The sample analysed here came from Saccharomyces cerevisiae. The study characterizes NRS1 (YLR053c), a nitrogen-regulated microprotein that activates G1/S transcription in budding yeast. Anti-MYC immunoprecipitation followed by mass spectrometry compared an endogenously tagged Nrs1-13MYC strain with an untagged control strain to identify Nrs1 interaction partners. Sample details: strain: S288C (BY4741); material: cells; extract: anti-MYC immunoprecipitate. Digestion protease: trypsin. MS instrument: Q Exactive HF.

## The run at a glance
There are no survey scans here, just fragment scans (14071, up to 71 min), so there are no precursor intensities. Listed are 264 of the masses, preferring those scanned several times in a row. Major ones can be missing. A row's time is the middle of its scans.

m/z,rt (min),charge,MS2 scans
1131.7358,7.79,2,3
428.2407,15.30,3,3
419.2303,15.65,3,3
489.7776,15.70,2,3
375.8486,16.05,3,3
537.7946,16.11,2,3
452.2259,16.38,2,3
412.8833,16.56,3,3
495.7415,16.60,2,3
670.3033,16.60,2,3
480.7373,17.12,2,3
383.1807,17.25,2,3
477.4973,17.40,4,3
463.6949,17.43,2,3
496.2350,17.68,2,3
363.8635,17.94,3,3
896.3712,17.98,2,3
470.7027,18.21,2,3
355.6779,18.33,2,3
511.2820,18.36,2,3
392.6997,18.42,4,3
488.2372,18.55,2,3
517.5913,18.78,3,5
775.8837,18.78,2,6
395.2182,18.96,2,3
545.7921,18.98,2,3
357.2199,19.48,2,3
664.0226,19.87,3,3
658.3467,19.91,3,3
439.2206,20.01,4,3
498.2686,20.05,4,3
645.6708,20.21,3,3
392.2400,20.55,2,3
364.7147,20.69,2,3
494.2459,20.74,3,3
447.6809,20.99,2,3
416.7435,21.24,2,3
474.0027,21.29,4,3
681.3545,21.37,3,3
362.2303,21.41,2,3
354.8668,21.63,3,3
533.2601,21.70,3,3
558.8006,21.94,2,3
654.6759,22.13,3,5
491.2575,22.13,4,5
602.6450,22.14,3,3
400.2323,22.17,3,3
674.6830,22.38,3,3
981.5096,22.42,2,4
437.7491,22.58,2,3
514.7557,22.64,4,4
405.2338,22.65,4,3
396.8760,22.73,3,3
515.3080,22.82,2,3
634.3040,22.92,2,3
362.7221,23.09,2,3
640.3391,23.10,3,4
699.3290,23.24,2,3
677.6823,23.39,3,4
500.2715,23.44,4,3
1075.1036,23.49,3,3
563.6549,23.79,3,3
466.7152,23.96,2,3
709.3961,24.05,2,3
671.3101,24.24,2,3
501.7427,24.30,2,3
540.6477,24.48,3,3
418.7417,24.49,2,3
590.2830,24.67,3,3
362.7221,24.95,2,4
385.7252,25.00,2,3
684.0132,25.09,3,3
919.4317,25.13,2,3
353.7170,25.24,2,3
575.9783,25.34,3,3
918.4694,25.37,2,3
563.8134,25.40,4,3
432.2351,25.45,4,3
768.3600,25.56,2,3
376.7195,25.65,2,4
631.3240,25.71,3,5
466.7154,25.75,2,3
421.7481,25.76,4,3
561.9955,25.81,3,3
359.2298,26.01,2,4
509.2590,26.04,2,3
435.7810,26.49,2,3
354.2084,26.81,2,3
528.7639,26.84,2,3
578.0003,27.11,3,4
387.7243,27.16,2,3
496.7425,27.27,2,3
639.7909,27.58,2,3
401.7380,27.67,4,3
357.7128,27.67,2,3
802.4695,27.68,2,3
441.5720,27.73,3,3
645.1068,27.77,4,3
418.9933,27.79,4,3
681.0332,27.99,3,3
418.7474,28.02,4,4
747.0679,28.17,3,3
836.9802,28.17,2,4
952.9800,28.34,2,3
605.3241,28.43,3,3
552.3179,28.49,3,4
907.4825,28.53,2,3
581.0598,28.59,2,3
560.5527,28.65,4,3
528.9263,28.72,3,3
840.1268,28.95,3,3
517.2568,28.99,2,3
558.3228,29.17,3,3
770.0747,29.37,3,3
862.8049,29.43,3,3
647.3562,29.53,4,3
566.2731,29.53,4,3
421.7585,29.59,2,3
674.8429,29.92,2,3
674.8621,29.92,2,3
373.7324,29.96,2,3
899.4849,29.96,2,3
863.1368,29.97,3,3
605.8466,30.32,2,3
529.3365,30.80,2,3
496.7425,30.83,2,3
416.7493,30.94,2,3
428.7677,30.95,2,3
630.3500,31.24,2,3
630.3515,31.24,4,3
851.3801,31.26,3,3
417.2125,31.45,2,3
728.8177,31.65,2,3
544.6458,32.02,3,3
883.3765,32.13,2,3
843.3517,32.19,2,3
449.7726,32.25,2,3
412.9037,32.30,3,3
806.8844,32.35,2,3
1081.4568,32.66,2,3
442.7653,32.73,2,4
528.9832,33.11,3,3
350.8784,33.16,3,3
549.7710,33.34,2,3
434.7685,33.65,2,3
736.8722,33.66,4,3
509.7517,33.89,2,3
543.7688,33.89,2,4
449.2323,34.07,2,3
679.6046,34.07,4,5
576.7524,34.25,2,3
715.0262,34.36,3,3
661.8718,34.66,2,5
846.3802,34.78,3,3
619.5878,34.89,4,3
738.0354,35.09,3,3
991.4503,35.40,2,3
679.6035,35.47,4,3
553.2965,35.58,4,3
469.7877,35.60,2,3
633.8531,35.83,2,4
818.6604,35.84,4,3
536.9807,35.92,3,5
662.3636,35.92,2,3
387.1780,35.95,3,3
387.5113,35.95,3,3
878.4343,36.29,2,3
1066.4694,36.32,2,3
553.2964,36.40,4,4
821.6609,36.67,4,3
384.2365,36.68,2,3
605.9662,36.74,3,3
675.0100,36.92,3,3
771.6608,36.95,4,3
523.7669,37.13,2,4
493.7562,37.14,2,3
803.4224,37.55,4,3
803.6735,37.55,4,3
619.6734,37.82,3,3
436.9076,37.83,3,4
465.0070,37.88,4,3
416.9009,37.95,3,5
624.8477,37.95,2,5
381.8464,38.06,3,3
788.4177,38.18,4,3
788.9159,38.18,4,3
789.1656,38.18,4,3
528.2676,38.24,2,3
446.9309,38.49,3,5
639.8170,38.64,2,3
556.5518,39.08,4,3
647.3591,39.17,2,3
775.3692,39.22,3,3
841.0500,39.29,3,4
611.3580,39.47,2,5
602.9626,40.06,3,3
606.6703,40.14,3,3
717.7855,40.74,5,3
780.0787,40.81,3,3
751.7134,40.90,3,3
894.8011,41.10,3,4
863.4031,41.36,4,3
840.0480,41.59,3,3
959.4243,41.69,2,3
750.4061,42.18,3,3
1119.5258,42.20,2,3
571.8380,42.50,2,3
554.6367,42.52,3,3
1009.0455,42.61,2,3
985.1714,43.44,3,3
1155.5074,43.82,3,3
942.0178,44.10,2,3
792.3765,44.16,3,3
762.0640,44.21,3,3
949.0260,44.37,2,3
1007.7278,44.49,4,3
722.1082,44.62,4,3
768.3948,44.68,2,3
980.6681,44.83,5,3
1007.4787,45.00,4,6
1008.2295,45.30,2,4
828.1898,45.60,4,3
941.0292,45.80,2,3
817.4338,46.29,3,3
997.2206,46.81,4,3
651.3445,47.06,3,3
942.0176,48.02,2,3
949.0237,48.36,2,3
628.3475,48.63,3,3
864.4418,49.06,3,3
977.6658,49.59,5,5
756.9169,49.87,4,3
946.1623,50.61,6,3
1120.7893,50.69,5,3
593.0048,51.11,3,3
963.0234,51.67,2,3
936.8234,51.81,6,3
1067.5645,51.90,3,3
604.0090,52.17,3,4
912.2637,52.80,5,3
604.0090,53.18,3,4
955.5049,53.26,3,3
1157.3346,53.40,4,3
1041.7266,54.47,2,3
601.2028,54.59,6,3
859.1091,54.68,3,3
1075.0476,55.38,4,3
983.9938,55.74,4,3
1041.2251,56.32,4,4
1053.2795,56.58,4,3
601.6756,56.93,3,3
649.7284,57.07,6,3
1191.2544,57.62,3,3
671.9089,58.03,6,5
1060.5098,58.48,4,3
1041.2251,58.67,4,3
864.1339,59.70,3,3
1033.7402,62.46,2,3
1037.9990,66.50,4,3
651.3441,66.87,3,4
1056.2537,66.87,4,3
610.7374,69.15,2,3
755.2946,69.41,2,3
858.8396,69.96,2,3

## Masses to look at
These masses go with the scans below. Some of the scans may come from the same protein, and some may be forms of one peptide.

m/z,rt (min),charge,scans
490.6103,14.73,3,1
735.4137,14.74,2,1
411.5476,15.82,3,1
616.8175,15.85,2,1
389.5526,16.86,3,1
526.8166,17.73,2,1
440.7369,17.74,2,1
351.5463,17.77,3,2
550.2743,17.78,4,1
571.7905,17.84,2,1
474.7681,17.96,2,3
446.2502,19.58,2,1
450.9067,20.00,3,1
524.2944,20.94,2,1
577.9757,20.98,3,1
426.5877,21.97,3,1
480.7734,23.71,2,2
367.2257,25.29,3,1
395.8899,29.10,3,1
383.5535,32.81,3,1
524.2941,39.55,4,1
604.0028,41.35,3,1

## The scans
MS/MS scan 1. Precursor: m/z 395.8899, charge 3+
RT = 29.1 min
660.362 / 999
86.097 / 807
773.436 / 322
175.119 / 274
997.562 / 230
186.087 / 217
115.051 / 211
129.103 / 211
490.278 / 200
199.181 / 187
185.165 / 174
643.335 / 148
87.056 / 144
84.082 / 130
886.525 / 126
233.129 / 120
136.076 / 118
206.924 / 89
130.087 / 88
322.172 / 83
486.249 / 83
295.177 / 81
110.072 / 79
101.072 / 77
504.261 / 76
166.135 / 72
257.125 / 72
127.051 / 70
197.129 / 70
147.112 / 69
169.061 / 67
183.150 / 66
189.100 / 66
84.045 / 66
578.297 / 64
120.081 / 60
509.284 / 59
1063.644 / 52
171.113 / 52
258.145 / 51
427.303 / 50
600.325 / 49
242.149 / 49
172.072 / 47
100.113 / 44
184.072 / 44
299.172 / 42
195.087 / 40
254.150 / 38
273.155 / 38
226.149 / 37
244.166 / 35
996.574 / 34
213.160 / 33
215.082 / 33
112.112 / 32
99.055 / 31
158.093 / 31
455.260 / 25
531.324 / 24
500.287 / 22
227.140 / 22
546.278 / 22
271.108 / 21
Best hit: GGGQIIPTMRR
Chance of being right: 99%
Close rivals: none
From: Elongation factor 2 (EFT1, P32324)
Matched peaks: Q-NH3 immonium at 84.045, L/I immonium at 86.097, a2 at 87.056, Q immonium at 101.072, b2 at 115.051, y1-NH3 at 158.093, b3 at 172.072, y1 at 175.119, int(GQ) at 186.087, int(QI) at 242.149, y4-H2O^2 at 273.155, int(GQI) at 299.172, y5-NH3^2 at 322.172, int(PTMR) at 486.249, y4-NH3 at 546.278, y5-NH3 at 643.335, y5 at 660.362, y7 at 886.525, y8-H2O at 996.574, y8-NH3 at 997.562

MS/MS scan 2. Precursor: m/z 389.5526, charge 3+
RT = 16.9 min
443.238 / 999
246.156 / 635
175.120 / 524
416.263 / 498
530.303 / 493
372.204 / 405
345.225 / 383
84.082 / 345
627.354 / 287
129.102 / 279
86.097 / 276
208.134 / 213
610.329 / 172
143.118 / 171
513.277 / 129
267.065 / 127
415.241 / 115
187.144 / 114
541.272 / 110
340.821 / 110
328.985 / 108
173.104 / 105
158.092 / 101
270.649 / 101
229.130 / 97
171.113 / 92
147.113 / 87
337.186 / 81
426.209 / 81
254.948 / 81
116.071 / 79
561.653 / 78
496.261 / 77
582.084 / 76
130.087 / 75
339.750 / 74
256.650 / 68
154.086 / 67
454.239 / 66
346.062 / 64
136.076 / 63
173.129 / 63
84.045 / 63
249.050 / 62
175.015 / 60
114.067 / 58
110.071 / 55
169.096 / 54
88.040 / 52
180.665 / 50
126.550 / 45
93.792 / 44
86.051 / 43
Best hit: NTRAPPNAVAR
Chance of being right: 99%
Close rivals: none
From: RNA annealing protein YRA1 (YRA1, Q12159)
Matched peaks: int(AV-CO) at 143.118, y1-NH3 at 158.092, int(AP) at 169.096, int(AV) at 171.113, y1 at 175.120, y2-NH3 at 229.130, y2 at 246.156, b5^2 at 270.649, y3 at 345.225, b3 at 372.204, a4 at 415.241, y4 at 416.263, b4-NH3 at 426.209, b4 at 443.238, y5-NH3 at 513.277, y5 at 530.303, y6-NH3 at 610.329, y6 at 627.354

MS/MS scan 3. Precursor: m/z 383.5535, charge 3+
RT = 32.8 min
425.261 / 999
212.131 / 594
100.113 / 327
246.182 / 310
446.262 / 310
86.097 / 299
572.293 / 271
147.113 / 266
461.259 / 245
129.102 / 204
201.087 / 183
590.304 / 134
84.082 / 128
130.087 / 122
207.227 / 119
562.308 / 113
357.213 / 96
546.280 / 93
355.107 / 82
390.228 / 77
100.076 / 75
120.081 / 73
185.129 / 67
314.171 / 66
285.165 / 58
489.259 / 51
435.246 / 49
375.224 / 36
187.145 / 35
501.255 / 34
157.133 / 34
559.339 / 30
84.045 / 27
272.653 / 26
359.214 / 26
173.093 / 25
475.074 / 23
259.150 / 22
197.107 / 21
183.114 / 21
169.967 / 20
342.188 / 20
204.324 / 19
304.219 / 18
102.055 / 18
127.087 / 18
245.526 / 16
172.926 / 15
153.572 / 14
Best hit: AGRGFTLAEVK
Chance of being right: 99%
Close rivals: none
From: Large ribosomal subunit protein eL13A (RPL13A, Q12690) (or a close relative)
Matched peaks: E-H2O immonium at 84.045, K-NH3 immonium at 84.082, L/I immonium at 86.097, E immonium at 102.055, F immonium at 120.081, y1-H2O at 129.102, y1-NH3 at 130.087, y1 at 147.113, y2 at 246.182, b3 at 285.165, int(LAE) at 314.171, b4 at 342.188, y3-H2O at 357.213, y3 at 375.224, y4 at 446.262, a5 at 461.259, b5 at 489.259, y5 at 559.339, a6 at 562.308, b6-H2O at 572.293, b6 at 590.304

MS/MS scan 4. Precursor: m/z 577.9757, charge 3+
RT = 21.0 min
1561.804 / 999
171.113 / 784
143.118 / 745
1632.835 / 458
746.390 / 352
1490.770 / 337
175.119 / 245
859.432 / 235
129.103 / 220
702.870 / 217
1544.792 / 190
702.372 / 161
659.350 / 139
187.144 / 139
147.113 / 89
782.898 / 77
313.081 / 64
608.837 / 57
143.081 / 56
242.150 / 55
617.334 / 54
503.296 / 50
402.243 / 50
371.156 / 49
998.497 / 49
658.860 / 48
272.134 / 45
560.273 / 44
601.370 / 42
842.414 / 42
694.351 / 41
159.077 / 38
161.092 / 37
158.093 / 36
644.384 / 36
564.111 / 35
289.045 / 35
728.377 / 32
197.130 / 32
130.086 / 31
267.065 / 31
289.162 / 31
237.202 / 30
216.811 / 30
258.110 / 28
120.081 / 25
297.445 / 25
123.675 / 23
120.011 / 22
Best hit: VAASSTSLRNQNTINR
Chance of being right: 99%
Close rivals: none
From: Clathrin heavy chain (CHC1, P22137)
Matched peaks: int(AA) at 143.081, a2 at 143.118, y1-NH3 at 158.093, int(AS) at 159.077, b2 at 171.113, y1 at 175.119, b3 at 242.150, y2-NH3 at 272.134, y2 at 289.162, y3 at 402.243, y4 at 503.296, y5 at 617.334, y11^2 at 658.860, y12^2 at 702.372, y12^2 13C at 702.870, y6-NH3 at 728.377, y7-NH3 at 842.414, y7 at 859.432, y8-NH3 at 998.497, y13 at 1490.770, y14-NH3 at 1544.792, y14 at 1561.804, y15 at 1632.835

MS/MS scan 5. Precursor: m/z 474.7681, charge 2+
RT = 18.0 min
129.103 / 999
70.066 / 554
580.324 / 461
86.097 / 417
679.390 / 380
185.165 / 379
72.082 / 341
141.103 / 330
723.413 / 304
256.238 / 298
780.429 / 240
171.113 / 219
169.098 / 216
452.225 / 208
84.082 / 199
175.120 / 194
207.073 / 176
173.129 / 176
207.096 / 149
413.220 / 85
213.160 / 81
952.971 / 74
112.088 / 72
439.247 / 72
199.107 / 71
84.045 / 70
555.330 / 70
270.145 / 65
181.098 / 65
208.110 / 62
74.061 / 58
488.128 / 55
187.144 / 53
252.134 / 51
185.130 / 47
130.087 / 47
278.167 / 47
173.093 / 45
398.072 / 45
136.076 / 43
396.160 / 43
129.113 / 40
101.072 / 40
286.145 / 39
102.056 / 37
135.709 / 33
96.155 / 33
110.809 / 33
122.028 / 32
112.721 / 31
Best hit: APTVKYNR
Chance of being right: 99%
Close rivals: none
From: Large ribosomal subunit protein eL13A (RPL13A, Q12690) (or a close relative)
Matched peaks: P immonium at 70.066, V immonium at 72.082, T immonium at 74.061, K-NH3 immonium at 84.082, R-NH3 immonium at 112.088, R immonium at 129.113, Y immonium at 136.076, a2 at 141.103, b2 at 169.098, int(PT-CO) at 171.113, y1 at 175.120, int(PT-H2O) at 181.098, int(PT) at 199.107, b3-H2O at 252.134, b3 at 270.145, y7^2 at 439.247, y3 at 452.225, y4 at 580.324, y5 at 679.390, y6 at 780.429

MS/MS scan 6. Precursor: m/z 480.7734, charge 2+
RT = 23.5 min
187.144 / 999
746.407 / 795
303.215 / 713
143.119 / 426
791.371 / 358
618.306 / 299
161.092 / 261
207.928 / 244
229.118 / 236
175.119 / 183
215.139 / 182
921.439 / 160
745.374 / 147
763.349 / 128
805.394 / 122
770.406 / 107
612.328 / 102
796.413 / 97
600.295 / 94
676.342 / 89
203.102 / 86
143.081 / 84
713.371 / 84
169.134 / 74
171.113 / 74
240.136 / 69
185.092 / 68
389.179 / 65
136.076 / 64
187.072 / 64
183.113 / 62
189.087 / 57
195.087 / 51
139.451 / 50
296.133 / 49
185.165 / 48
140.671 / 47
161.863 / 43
Best hit: unassigned

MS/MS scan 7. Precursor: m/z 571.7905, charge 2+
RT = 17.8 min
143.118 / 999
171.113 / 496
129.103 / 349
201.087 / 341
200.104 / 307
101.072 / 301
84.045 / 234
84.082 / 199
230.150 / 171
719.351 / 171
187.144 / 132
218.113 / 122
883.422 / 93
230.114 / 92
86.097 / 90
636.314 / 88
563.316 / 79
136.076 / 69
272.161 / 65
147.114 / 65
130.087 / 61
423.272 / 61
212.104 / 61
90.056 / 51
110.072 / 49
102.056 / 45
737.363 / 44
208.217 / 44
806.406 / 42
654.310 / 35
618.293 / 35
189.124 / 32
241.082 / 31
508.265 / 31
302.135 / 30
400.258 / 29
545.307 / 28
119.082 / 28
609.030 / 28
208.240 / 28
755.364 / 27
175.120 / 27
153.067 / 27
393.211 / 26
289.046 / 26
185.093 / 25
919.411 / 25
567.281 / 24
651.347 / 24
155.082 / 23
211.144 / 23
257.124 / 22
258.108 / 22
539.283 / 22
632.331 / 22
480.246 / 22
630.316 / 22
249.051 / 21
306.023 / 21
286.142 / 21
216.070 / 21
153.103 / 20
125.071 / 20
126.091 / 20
Best hit: AVTKYSSSTQA
Chance of being right: 99%
Close rivals: none
From: Histone H2B.2 (HTB2, P02294) (or a close relative)
Matched peaks: Q-NH3 immonium at 84.045, K-NH3 immonium at 84.082, y1 at 90.056, Q immonium at 101.072, Y immonium at 136.076, a2 at 143.118, b2-H2O at 153.103, b2 at 171.113, y2-H2O at 200.104, y2-NH3 at 201.087, int(TQ-H2O) at 212.104, y2 at 218.113, int(TQ) at 230.114, int(TK) at 230.150, b3 at 272.161, y3-NH3 at 302.135, int(TKY) at 393.211, b4 at 400.258, int(TKYS) at 480.246, b5-H2O at 545.307, b5 at 563.316, b6-H2O at 632.331, b8-H2O at 806.406

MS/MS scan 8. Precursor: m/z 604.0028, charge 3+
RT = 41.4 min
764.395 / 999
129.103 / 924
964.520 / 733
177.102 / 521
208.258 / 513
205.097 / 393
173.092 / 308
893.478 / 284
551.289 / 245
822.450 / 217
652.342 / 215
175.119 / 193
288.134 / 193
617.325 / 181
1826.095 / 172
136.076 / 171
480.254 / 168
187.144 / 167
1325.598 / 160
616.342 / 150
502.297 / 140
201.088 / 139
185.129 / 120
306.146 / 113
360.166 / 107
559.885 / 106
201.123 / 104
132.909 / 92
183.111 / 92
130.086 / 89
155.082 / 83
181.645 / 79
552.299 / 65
Best hit: GFTLAEVKAAGLTAAYAR
Chance of being right: 99%
Close rivals: none
From: Large ribosomal subunit protein eL13A (RPL13A, Q12690) (or a close relative)
Matched peaks: Y immonium at 136.076, int(TA-H2O) at 155.082, int(TA) at 173.092, y1 at 175.119, a2 at 177.102, int(LA) at 185.129, int(AE) at 201.088, b2 at 205.097, b3-H2O at 288.134, b3 at 306.146, y4 at 480.254, y5 at 551.289, y6 at 652.342, y8 at 822.450, y9 at 893.478, y10 at 964.520

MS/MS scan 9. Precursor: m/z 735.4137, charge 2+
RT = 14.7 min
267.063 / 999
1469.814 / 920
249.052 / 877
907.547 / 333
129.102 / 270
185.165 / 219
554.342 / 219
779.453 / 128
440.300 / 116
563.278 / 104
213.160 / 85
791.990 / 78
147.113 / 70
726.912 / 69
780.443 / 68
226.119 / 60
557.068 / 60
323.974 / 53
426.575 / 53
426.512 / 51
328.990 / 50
Best hit: VIARNPQKTNNSK
Chance of being right: 99%
Close rivals: none
From: Transposon Ty1-DR6 Gag polyprotein (TY1A-DR6, P0CX70) (or a close relative)
Matched peaks: y1-H2O at 129.102, y1 at 147.113, a2 at 185.165, b2 at 213.160, b4 at 440.300, b5 at 554.342, y5 at 563.278, b7 at 779.453, b8 at 907.547, p at 1469.814

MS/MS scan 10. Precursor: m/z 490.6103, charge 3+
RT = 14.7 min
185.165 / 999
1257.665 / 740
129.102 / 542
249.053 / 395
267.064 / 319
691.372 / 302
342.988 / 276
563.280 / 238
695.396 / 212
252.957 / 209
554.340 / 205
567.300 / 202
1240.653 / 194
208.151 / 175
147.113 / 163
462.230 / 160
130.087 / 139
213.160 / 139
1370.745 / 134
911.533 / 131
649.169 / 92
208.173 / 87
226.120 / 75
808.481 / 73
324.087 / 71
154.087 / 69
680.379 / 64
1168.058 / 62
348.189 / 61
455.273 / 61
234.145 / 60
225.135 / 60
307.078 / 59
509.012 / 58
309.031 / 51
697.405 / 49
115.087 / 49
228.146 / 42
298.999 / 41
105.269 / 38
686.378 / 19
The same neutral mass as scan 9, in a different charge state and at about the same time. The peaks in common include that scan's b2, b5, y1 and y5.
Best hit: VIARNPQKTNNSK
Chance of being right: 99%
Close rivals: none
From: Transposon Ty1-DR6 Gag polyprotein (TY1A-DR6, P0CX70) (or a close relative)
Matched peaks: y1-H2O at 129.102, y1-NH3 at 130.087, y1 at 147.113, a2 at 185.165, b2 at 213.160, int(PQ) at 226.120, int(AR) at 228.146, y2 at 234.145, y3 at 348.189, int(IARN) at 455.273, y4 at 462.230, b5 at 554.340, y5 at 563.280, y6 at 691.372, y11 at 1257.665, y12 at 1370.745

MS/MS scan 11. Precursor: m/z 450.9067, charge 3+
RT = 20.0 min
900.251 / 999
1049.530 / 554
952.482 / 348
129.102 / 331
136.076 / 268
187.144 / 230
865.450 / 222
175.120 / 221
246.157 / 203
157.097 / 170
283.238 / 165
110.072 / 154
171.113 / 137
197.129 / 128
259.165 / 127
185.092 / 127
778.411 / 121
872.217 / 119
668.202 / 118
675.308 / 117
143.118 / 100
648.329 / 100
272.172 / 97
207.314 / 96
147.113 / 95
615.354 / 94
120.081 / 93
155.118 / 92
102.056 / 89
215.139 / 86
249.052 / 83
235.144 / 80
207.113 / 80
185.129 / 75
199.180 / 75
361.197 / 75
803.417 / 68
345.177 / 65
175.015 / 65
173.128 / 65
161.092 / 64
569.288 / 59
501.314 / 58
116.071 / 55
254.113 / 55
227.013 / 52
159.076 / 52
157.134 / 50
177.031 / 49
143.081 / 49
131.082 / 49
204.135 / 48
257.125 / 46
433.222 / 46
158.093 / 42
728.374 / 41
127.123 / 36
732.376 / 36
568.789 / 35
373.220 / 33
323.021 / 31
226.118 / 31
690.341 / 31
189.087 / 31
Best hit: ITSPSSYNKTPR
Chance of being right: 99%
Close rivals: none
From: Regulatory protein SWI4 (SWI4, P25302)
Matched peaks: Y immonium at 136.076, y1-NH3 at 158.093, y1 at 175.120, a2 at 187.144, b2-H2O at 197.129, b2 at 215.139, y2 at 272.172, y3 at 373.220, y7^2 at 433.222, y4 at 501.314, y10^2 at 568.789, y5 at 615.354, y6 at 778.411, y7 at 865.450, y8 at 952.482, y9 at 1049.530

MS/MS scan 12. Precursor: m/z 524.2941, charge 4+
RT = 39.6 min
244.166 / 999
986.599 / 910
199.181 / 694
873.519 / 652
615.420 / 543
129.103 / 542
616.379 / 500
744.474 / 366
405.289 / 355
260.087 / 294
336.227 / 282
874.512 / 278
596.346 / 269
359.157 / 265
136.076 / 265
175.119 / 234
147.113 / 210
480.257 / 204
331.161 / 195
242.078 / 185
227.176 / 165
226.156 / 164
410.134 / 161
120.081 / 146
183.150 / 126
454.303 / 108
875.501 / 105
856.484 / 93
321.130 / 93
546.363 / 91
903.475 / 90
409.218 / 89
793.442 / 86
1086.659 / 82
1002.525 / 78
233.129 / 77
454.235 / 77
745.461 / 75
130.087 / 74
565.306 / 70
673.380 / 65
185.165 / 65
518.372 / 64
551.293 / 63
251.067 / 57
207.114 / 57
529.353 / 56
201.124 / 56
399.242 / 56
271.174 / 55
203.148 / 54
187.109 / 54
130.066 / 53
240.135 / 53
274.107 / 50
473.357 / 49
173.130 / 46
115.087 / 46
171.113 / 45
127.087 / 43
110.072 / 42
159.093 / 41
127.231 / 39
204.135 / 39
Relative to scan 8, the neutral mass is about 284.16 Da heavier. The peaks in common include scan 8's y1, y4 and y5.
Best hit: AGRGFTLAEVKAAGLTAAYAR
Chance of being right: 70%
Close rivals: other (30%)
From: Large ribosomal subunit protein eL13A (RPL13A, Q12690) (or a close relative), if the peptide is right
Matched peaks: F immonium at 120.081, Y immonium at 136.076, y1 at 175.119, y3 at 409.218, y4 at 480.257, y5 at 551.293, y12^2 at 596.346, b9 at 903.475, b10 at 1002.525

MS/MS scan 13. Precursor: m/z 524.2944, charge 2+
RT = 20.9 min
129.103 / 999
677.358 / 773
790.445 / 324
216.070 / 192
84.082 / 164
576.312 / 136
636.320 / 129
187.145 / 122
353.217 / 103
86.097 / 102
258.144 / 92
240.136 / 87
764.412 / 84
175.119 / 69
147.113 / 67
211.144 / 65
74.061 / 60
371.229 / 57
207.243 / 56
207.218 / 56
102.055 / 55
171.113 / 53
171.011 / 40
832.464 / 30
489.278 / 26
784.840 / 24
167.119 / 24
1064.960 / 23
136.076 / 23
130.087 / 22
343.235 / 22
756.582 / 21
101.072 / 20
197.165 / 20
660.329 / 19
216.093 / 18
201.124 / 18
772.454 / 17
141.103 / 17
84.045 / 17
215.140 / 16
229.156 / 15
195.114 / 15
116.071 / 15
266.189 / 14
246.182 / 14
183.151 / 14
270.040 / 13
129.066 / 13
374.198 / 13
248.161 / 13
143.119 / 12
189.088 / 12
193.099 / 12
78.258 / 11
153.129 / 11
Best hit: [+42.0106]-SKITSSQVR
Chance of being right: 99%
Close rivals: none
From: Large ribosomal subunit protein uL1A (RPL1A, P0CX43)
Matched peaks: T immonium at 74.061, Q-NH3 immonium at 84.045, K-NH3 immonium at 84.082, L/I immonium at 86.097, Q immonium at 101.072, a1 at 102.055, y1 at 175.119, int(IT-CO) at 187.145, int(TS) at 189.088, int(IT) at 215.140, b2-H2O at 240.136, b2 at 258.144, a3 at 343.235, b3-H2O at 353.217, b3 at 371.229, y4 at 489.278, y5 at 576.312, y6-NH3 at 660.329, y6 at 677.358, y7 at 790.445

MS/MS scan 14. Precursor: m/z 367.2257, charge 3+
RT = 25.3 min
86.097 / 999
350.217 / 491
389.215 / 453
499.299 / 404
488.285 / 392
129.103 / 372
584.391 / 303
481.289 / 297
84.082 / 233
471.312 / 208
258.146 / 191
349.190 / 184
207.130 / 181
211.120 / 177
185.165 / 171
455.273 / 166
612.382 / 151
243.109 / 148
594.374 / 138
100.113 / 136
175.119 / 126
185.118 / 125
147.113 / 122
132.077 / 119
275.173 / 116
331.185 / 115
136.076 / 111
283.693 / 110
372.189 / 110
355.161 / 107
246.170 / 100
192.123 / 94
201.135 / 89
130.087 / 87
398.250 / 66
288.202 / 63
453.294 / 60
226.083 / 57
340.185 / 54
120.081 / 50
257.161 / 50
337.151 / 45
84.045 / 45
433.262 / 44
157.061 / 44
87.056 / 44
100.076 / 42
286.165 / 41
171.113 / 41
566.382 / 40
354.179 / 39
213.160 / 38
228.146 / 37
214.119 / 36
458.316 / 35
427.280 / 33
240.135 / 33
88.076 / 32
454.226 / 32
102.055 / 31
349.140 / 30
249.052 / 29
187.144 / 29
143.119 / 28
Best hit: ARLGTLVNQK
Chance of being right: 99%
Close rivals: none
From: Large ribosomal subunit protein eL8B (RPL8B, P29453) (or a close relative)
Matched peaks: Q-NH3 immonium at 84.045, K-NH3 immonium at 84.082, L/I immonium at 86.097, N immonium at 87.056, y1-H2O at 129.103, y1-NH3 at 130.087, int(LG-CO) at 143.119, y1 at 147.113, int(LG) at 171.113, int(LV-CO) at 185.165, b2-NH3 at 211.120, int(LV) at 213.160, int(VN) at 214.119, b2 at 228.146, int(NQ) at 243.109, y2-H2O at 257.161, y2-NH3 at 258.146, y2 at 275.173, y3-NH3 at 372.189, y3 at 389.215, b4 at 398.250, b5-H2O at 481.289, y4 at 488.285, b5 at 499.299, a6 at 584.391, b6-H2O at 594.374, b6 at 612.382

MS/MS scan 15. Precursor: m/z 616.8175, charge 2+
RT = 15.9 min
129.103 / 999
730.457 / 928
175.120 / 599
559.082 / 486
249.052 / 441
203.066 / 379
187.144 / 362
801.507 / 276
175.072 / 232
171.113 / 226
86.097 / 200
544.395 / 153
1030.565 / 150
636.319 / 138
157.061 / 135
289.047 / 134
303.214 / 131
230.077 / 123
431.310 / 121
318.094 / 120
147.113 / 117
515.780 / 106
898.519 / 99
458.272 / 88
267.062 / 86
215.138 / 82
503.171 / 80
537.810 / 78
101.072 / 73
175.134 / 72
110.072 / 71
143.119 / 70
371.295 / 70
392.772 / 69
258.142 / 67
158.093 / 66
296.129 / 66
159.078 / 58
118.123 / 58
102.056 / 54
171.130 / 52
Best hit: SDDNADALKKR
Chance of being right: 99%
Close rivals: none
From: Adenylate kinase (ADK1, P07170)
Matched peaks: L/I immonium at 86.097, y1-NH3 at 158.093, a2 at 175.072, y1 at 175.120, b2 at 203.066, int(DN) at 230.077, y2 at 303.214, b3 at 318.094, y3 at 431.310, y8^2 at 458.272, b5 at 503.171, y9^2 at 515.780, y4 at 544.395, y6 at 730.457, y8-NH3 at 898.519, y9 at 1030.565

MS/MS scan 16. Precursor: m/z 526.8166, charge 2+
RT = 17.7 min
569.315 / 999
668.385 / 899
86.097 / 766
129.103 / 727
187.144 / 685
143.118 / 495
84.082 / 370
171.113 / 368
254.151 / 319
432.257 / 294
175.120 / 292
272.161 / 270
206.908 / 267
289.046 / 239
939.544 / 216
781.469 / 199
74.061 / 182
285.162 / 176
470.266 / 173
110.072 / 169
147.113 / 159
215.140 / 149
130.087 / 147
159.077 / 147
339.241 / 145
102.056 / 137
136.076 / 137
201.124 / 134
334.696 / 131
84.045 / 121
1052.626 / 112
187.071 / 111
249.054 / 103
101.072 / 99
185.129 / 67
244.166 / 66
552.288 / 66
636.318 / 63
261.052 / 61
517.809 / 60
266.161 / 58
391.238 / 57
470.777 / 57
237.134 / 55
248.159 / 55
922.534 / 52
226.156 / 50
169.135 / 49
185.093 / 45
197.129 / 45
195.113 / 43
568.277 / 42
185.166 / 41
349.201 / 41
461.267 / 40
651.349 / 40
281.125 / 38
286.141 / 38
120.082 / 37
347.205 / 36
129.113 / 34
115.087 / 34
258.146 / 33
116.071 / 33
Best hit: IGTIVHKER
Chance of being right: 99%
Close rivals: none
From: Small ribosomal subunit protein eS4B (RPS4B, P0CX36)
Matched peaks: T immonium at 74.061, E-H2O immonium at 84.045, K-NH3 immonium at 84.082, L/I immonium at 86.097, E immonium at 102.056, H immonium at 110.072, R immonium at 129.113, a2 at 143.118, int(GT) at 159.077, b2 at 171.113, y1 at 175.120, int(TI-CO) at 187.144, int(TI-H2O) at 197.129, int(TI) at 215.140, int(VH) at 237.134, a3 at 244.166, b3-H2O at 254.151, int(KE) at 258.146, int(HK) at 266.161, b3 at 272.161, y4^2 at 285.162, y5^2 at 334.696, y6^2 at 391.238, y3 at 432.257, y8-H2O^2 at 461.267, p-H2O^2 at 517.809, y4-NH3 at 552.288, y4 at 569.315, y5 at 668.385, y6 at 781.469, y8 at 939.544, p at 1052.626

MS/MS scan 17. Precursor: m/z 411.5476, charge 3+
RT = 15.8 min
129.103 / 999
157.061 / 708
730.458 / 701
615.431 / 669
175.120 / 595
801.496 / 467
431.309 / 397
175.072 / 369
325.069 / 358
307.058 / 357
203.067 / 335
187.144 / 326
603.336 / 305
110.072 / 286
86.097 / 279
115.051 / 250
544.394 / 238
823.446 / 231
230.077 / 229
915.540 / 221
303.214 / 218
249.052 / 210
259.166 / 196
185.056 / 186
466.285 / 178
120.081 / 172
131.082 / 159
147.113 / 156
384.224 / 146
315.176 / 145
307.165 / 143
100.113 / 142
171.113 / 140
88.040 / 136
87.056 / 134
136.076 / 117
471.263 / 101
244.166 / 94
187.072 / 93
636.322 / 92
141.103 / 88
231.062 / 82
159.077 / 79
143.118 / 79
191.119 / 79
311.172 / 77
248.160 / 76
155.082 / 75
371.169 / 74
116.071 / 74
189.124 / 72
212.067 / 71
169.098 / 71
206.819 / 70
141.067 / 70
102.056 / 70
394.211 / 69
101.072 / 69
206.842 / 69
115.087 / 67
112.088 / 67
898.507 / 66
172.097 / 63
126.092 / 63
Same neutral mass as scan 15, at another charge and at about the same time. Recurring here: that scan's b2, y1, y2, y3, y4 and y6.
Best hit: SDDNADALKKR
Chance of being right: 99%
Close rivals: none
From: Adenylate kinase (ADK1, P07170)
Matched peaks: L/I immonium at 86.097, N immonium at 87.056, D immonium at 88.040, R-NH3 immonium at 112.088, a2 at 175.072, y1 at 175.120, b2-H2O at 185.056, b2 at 203.067, y2 at 303.214, y3 at 431.309, y4 at 544.394, y5 at 615.431, y6 at 730.458, y7 at 801.496, y8-NH3 at 898.507, y8 at 915.540

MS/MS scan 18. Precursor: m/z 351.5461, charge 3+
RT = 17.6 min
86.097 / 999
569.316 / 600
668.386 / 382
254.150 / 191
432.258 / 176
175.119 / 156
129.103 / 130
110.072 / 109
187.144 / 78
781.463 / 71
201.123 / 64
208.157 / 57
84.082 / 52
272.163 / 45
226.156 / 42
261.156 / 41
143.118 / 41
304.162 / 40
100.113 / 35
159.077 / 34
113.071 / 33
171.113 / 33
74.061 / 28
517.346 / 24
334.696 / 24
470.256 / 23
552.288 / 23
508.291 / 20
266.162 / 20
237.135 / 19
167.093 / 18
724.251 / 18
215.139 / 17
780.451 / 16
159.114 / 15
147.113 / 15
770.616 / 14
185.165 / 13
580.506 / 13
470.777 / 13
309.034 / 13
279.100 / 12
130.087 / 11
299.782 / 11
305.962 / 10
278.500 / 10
The same neutral mass as scan 16, in a different charge state and at about the same time. Recurring here: that scan's b2, b3, y1, y3, y4, y5, y5^2 and y6.
Best hit: IGTIVHKER
Chance of being right: 99%
Close rivals: none
From: Small ribosomal subunit protein eS4B (RPS4B, P0CX36)
Matched peaks: T immonium at 74.061, K-NH3 immonium at 84.082, L/I immonium at 86.097, H immonium at 110.072, a2 at 143.118, int(GT) at 159.077, b2 at 171.113, y1 at 175.119, int(TI-CO) at 187.144, int(TI) at 215.139, int(VH) at 237.135, b3-H2O at 254.150, int(HK) at 266.162, b3 at 272.163, y2 at 304.162, y5^2 at 334.696, y3 at 432.258, y4-NH3 at 552.288, y4 at 569.316, y5 at 668.386, y6 at 781.463

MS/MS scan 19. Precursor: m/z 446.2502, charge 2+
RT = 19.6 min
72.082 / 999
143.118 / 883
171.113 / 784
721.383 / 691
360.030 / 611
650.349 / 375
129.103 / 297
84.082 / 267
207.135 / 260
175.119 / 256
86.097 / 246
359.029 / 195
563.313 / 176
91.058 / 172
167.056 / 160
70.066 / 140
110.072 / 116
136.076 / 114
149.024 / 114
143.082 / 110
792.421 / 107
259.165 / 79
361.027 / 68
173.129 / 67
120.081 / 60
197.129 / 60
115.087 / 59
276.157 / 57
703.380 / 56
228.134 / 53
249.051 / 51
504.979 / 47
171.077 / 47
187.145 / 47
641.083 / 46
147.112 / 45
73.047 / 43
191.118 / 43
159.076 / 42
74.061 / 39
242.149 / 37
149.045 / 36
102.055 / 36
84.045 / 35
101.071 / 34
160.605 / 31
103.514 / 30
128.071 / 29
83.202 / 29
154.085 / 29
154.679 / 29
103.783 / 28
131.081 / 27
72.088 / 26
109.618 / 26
Compared with scan 4, the neutral mass is about 840.42 Da lighter. The peaks in common include that scan's b2, b3 and y1. Moved by the same mass: scan 4's y13 to 650.349 (y6 here), y14 to 721.383 (y7 here), y15 to 792.421 (y8 here).
Best hit: VAASSTSLR
Chance of being right: 99%
Close rivals: none
From: Clathrin heavy chain (CHC1, P22137)
Matched peaks: V immonium at 72.082, T immonium at 74.061, L/I immonium at 86.097, int(AA-CO) at 115.087, int(AS-CO) at 131.081, int(AA) at 143.082, a2 at 143.118, int(AS) at 159.076, b2 at 171.113, y1 at 175.119, b3 at 242.149, y5 at 563.313, y6 at 650.349, y7-H2O at 703.380, y7 at 721.383, y8 at 792.421

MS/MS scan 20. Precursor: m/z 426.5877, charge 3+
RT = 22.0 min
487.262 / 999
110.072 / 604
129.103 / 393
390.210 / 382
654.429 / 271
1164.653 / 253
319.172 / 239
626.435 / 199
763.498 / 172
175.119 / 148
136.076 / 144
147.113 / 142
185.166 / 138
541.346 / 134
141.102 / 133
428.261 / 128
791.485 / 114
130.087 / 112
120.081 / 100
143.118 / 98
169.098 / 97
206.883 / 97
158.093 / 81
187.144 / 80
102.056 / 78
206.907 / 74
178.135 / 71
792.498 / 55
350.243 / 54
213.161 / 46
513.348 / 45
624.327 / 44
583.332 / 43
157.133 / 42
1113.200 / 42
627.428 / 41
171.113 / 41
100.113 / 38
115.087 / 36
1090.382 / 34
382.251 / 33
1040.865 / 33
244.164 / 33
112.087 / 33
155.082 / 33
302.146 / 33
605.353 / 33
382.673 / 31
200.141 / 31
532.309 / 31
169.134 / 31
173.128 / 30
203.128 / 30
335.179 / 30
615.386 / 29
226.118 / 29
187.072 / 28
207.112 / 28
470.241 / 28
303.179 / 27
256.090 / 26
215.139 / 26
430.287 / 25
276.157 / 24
Best hit: ITGRLIHPASGR
Chance of being right: 99%
Close rivals: none
From: Adenylate kinase (ADK1, P07170)
Matched peaks: H immonium at 110.072, R-NH3 immonium at 112.087, int(PA-CO) at 141.102, y1-NH3 at 158.093, int(PA) at 169.098, y1 at 175.119, a2 at 187.144, b2 at 215.139, a3 at 244.164, y3-NH3 at 302.146, y3 at 319.172, y4 at 390.210, b4 at 428.261, y5-NH3 at 470.241, y5 at 487.262, a5 at 513.348, y10^2 at 532.309, b5 at 541.346, y6 at 624.327, a6 at 626.435, b6 at 654.429, a7 at 763.498, b7 at 791.485, y11 at 1164.653

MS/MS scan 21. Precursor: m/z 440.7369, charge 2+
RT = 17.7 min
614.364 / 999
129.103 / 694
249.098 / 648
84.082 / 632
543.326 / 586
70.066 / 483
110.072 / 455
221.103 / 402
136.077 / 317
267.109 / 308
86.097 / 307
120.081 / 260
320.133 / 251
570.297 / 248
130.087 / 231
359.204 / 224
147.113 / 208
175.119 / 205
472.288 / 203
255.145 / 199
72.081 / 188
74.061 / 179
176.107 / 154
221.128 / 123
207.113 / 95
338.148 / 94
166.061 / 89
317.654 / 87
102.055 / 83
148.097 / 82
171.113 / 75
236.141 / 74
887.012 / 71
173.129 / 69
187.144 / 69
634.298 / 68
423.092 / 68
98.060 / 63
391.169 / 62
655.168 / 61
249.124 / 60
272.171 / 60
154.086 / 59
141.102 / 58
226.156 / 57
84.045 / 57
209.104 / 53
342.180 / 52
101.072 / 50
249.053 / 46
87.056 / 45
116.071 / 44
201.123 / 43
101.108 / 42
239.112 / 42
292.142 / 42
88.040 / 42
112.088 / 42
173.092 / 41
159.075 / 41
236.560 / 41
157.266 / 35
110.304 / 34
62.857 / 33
Best hit: EHAALSPR
Chance of being right: 99%
Close rivals: none
From: Homocitrate dehydratase, mitochondrial (ACO2, P39533)
Matched peaks: P immonium at 70.066, E-H2O immonium at 84.045, L/I immonium at 86.097, a1 at 102.055, H immonium at 110.072, R-NH3 immonium at 112.088, int(LS-CO) at 173.129, y1 at 175.119, int(LS) at 201.123, int(HA) at 209.104, a2 at 239.112, b2-H2O at 249.098, y2-NH3 at 255.145, b2 at 267.109, y2 at 272.171, b3-H2O at 320.133, b3 at 338.148, y3-NH3 at 342.180, y3 at 359.204, b4-H2O at 391.169, y4 at 472.288, y5 at 543.326, y6 at 614.364

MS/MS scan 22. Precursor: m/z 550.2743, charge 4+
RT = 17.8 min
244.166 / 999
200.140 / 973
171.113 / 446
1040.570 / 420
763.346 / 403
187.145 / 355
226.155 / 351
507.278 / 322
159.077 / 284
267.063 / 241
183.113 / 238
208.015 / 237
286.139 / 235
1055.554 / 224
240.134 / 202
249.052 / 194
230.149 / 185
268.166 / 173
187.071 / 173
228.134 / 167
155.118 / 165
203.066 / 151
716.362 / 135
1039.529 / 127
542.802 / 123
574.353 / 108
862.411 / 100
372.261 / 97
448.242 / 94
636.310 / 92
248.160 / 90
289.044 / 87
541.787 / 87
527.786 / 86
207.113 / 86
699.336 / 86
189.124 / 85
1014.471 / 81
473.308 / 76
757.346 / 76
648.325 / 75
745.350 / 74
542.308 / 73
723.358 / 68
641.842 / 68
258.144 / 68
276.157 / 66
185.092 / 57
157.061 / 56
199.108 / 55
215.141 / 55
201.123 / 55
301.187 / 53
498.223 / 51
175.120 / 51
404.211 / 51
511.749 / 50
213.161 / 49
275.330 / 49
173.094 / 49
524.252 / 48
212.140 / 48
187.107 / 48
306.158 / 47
Best hit: NLSDEKNDSRSYTNTTKPK
Chance of being right: 90%
Close rivals: none
From: Transposon Ty1-DR6 Gag polyprotein (TY1A-DR6, P0CX70) (or a close relative)
Matched peaks: a2 at 200.140, y2-H2O at 226.155, b2 at 228.134, y2 at 244.166, y3 at 372.261, y4 at 473.308, y5 at 574.353, y11^2 at 641.842

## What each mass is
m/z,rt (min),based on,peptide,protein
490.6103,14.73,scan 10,VIARNPQKTNNSK,TY1A-DR6 (or a close relative)
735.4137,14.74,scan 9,VIARNPQKTNNSK,TY1A-DR6 (or a close relative)
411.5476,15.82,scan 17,SDDNADALKKR,ADK1
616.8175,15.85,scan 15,SDDNADALKKR,ADK1
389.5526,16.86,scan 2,NTRAPPNAVAR,YRA1
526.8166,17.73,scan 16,IGTIVHKER,RPS4B
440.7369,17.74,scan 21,EHAALSPR,ACO2
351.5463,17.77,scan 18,IGTIVHKER,RPS4B
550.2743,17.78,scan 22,NLSDEKNDSRSYTNTTKPK,TY1A-DR6 (or a close relative)
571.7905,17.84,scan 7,AVTKYSSSTQA,HTB2 (or a close relative)
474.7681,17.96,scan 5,APTVKYNR,RPL13A (or a close relative)
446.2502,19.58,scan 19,VAASSTSLR,CHC1
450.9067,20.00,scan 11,ITSPSSYNKTPR,SWI4
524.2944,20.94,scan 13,[+42.0106]-SKITSSQVR,RPL1A
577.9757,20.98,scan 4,VAASSTSLRNQNTINR,CHC1
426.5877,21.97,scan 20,ITGRLIHPASGR,ADK1
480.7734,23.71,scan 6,unlabelled,-
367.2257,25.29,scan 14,ARLGTLVNQK,RPL8B (or a close relative)
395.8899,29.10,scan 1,GGGQIIPTMRR,EFT1
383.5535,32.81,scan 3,AGRGFTLAEVK,RPL13A (or a close relative)
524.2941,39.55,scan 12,AGRGFTLAEVKAAGLTAAYAR (uncertain),"RPL13A (or a close relative), if the peptide is right"
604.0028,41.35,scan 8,GFTLAEVKAAGLTAAYAR,RPL13A (or a close relative)

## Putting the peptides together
- Scans 3, 5 and 8: 3 peptides of Large ribosomal subunit protein eL13A (RPL13A, Q12690). These scans cover residues 60-67 and 71-91 of its 199 residues. Each could also come from a close relative. Scan 12 may belong here too.
- Scans 4 and 19: 2 peptides of Clathrin heavy chain (CHC1, P22137). These scans cover residues 389-404 of its 1653 residues.
- Scans 9, 10 and 22: 2 peptides of Transposon Ty1-DR6 Gag polyprotein (TY1A-DR6, P0CX70). These scans cover residues 363-394 of its 440 residues. Each could also come from a close relative.
- Scans 15, 17 and 20: 2 peptides of Adenylate kinase (ADK1, P07170). These scans cover residues 131-142 and 168-178 of its 222 residues.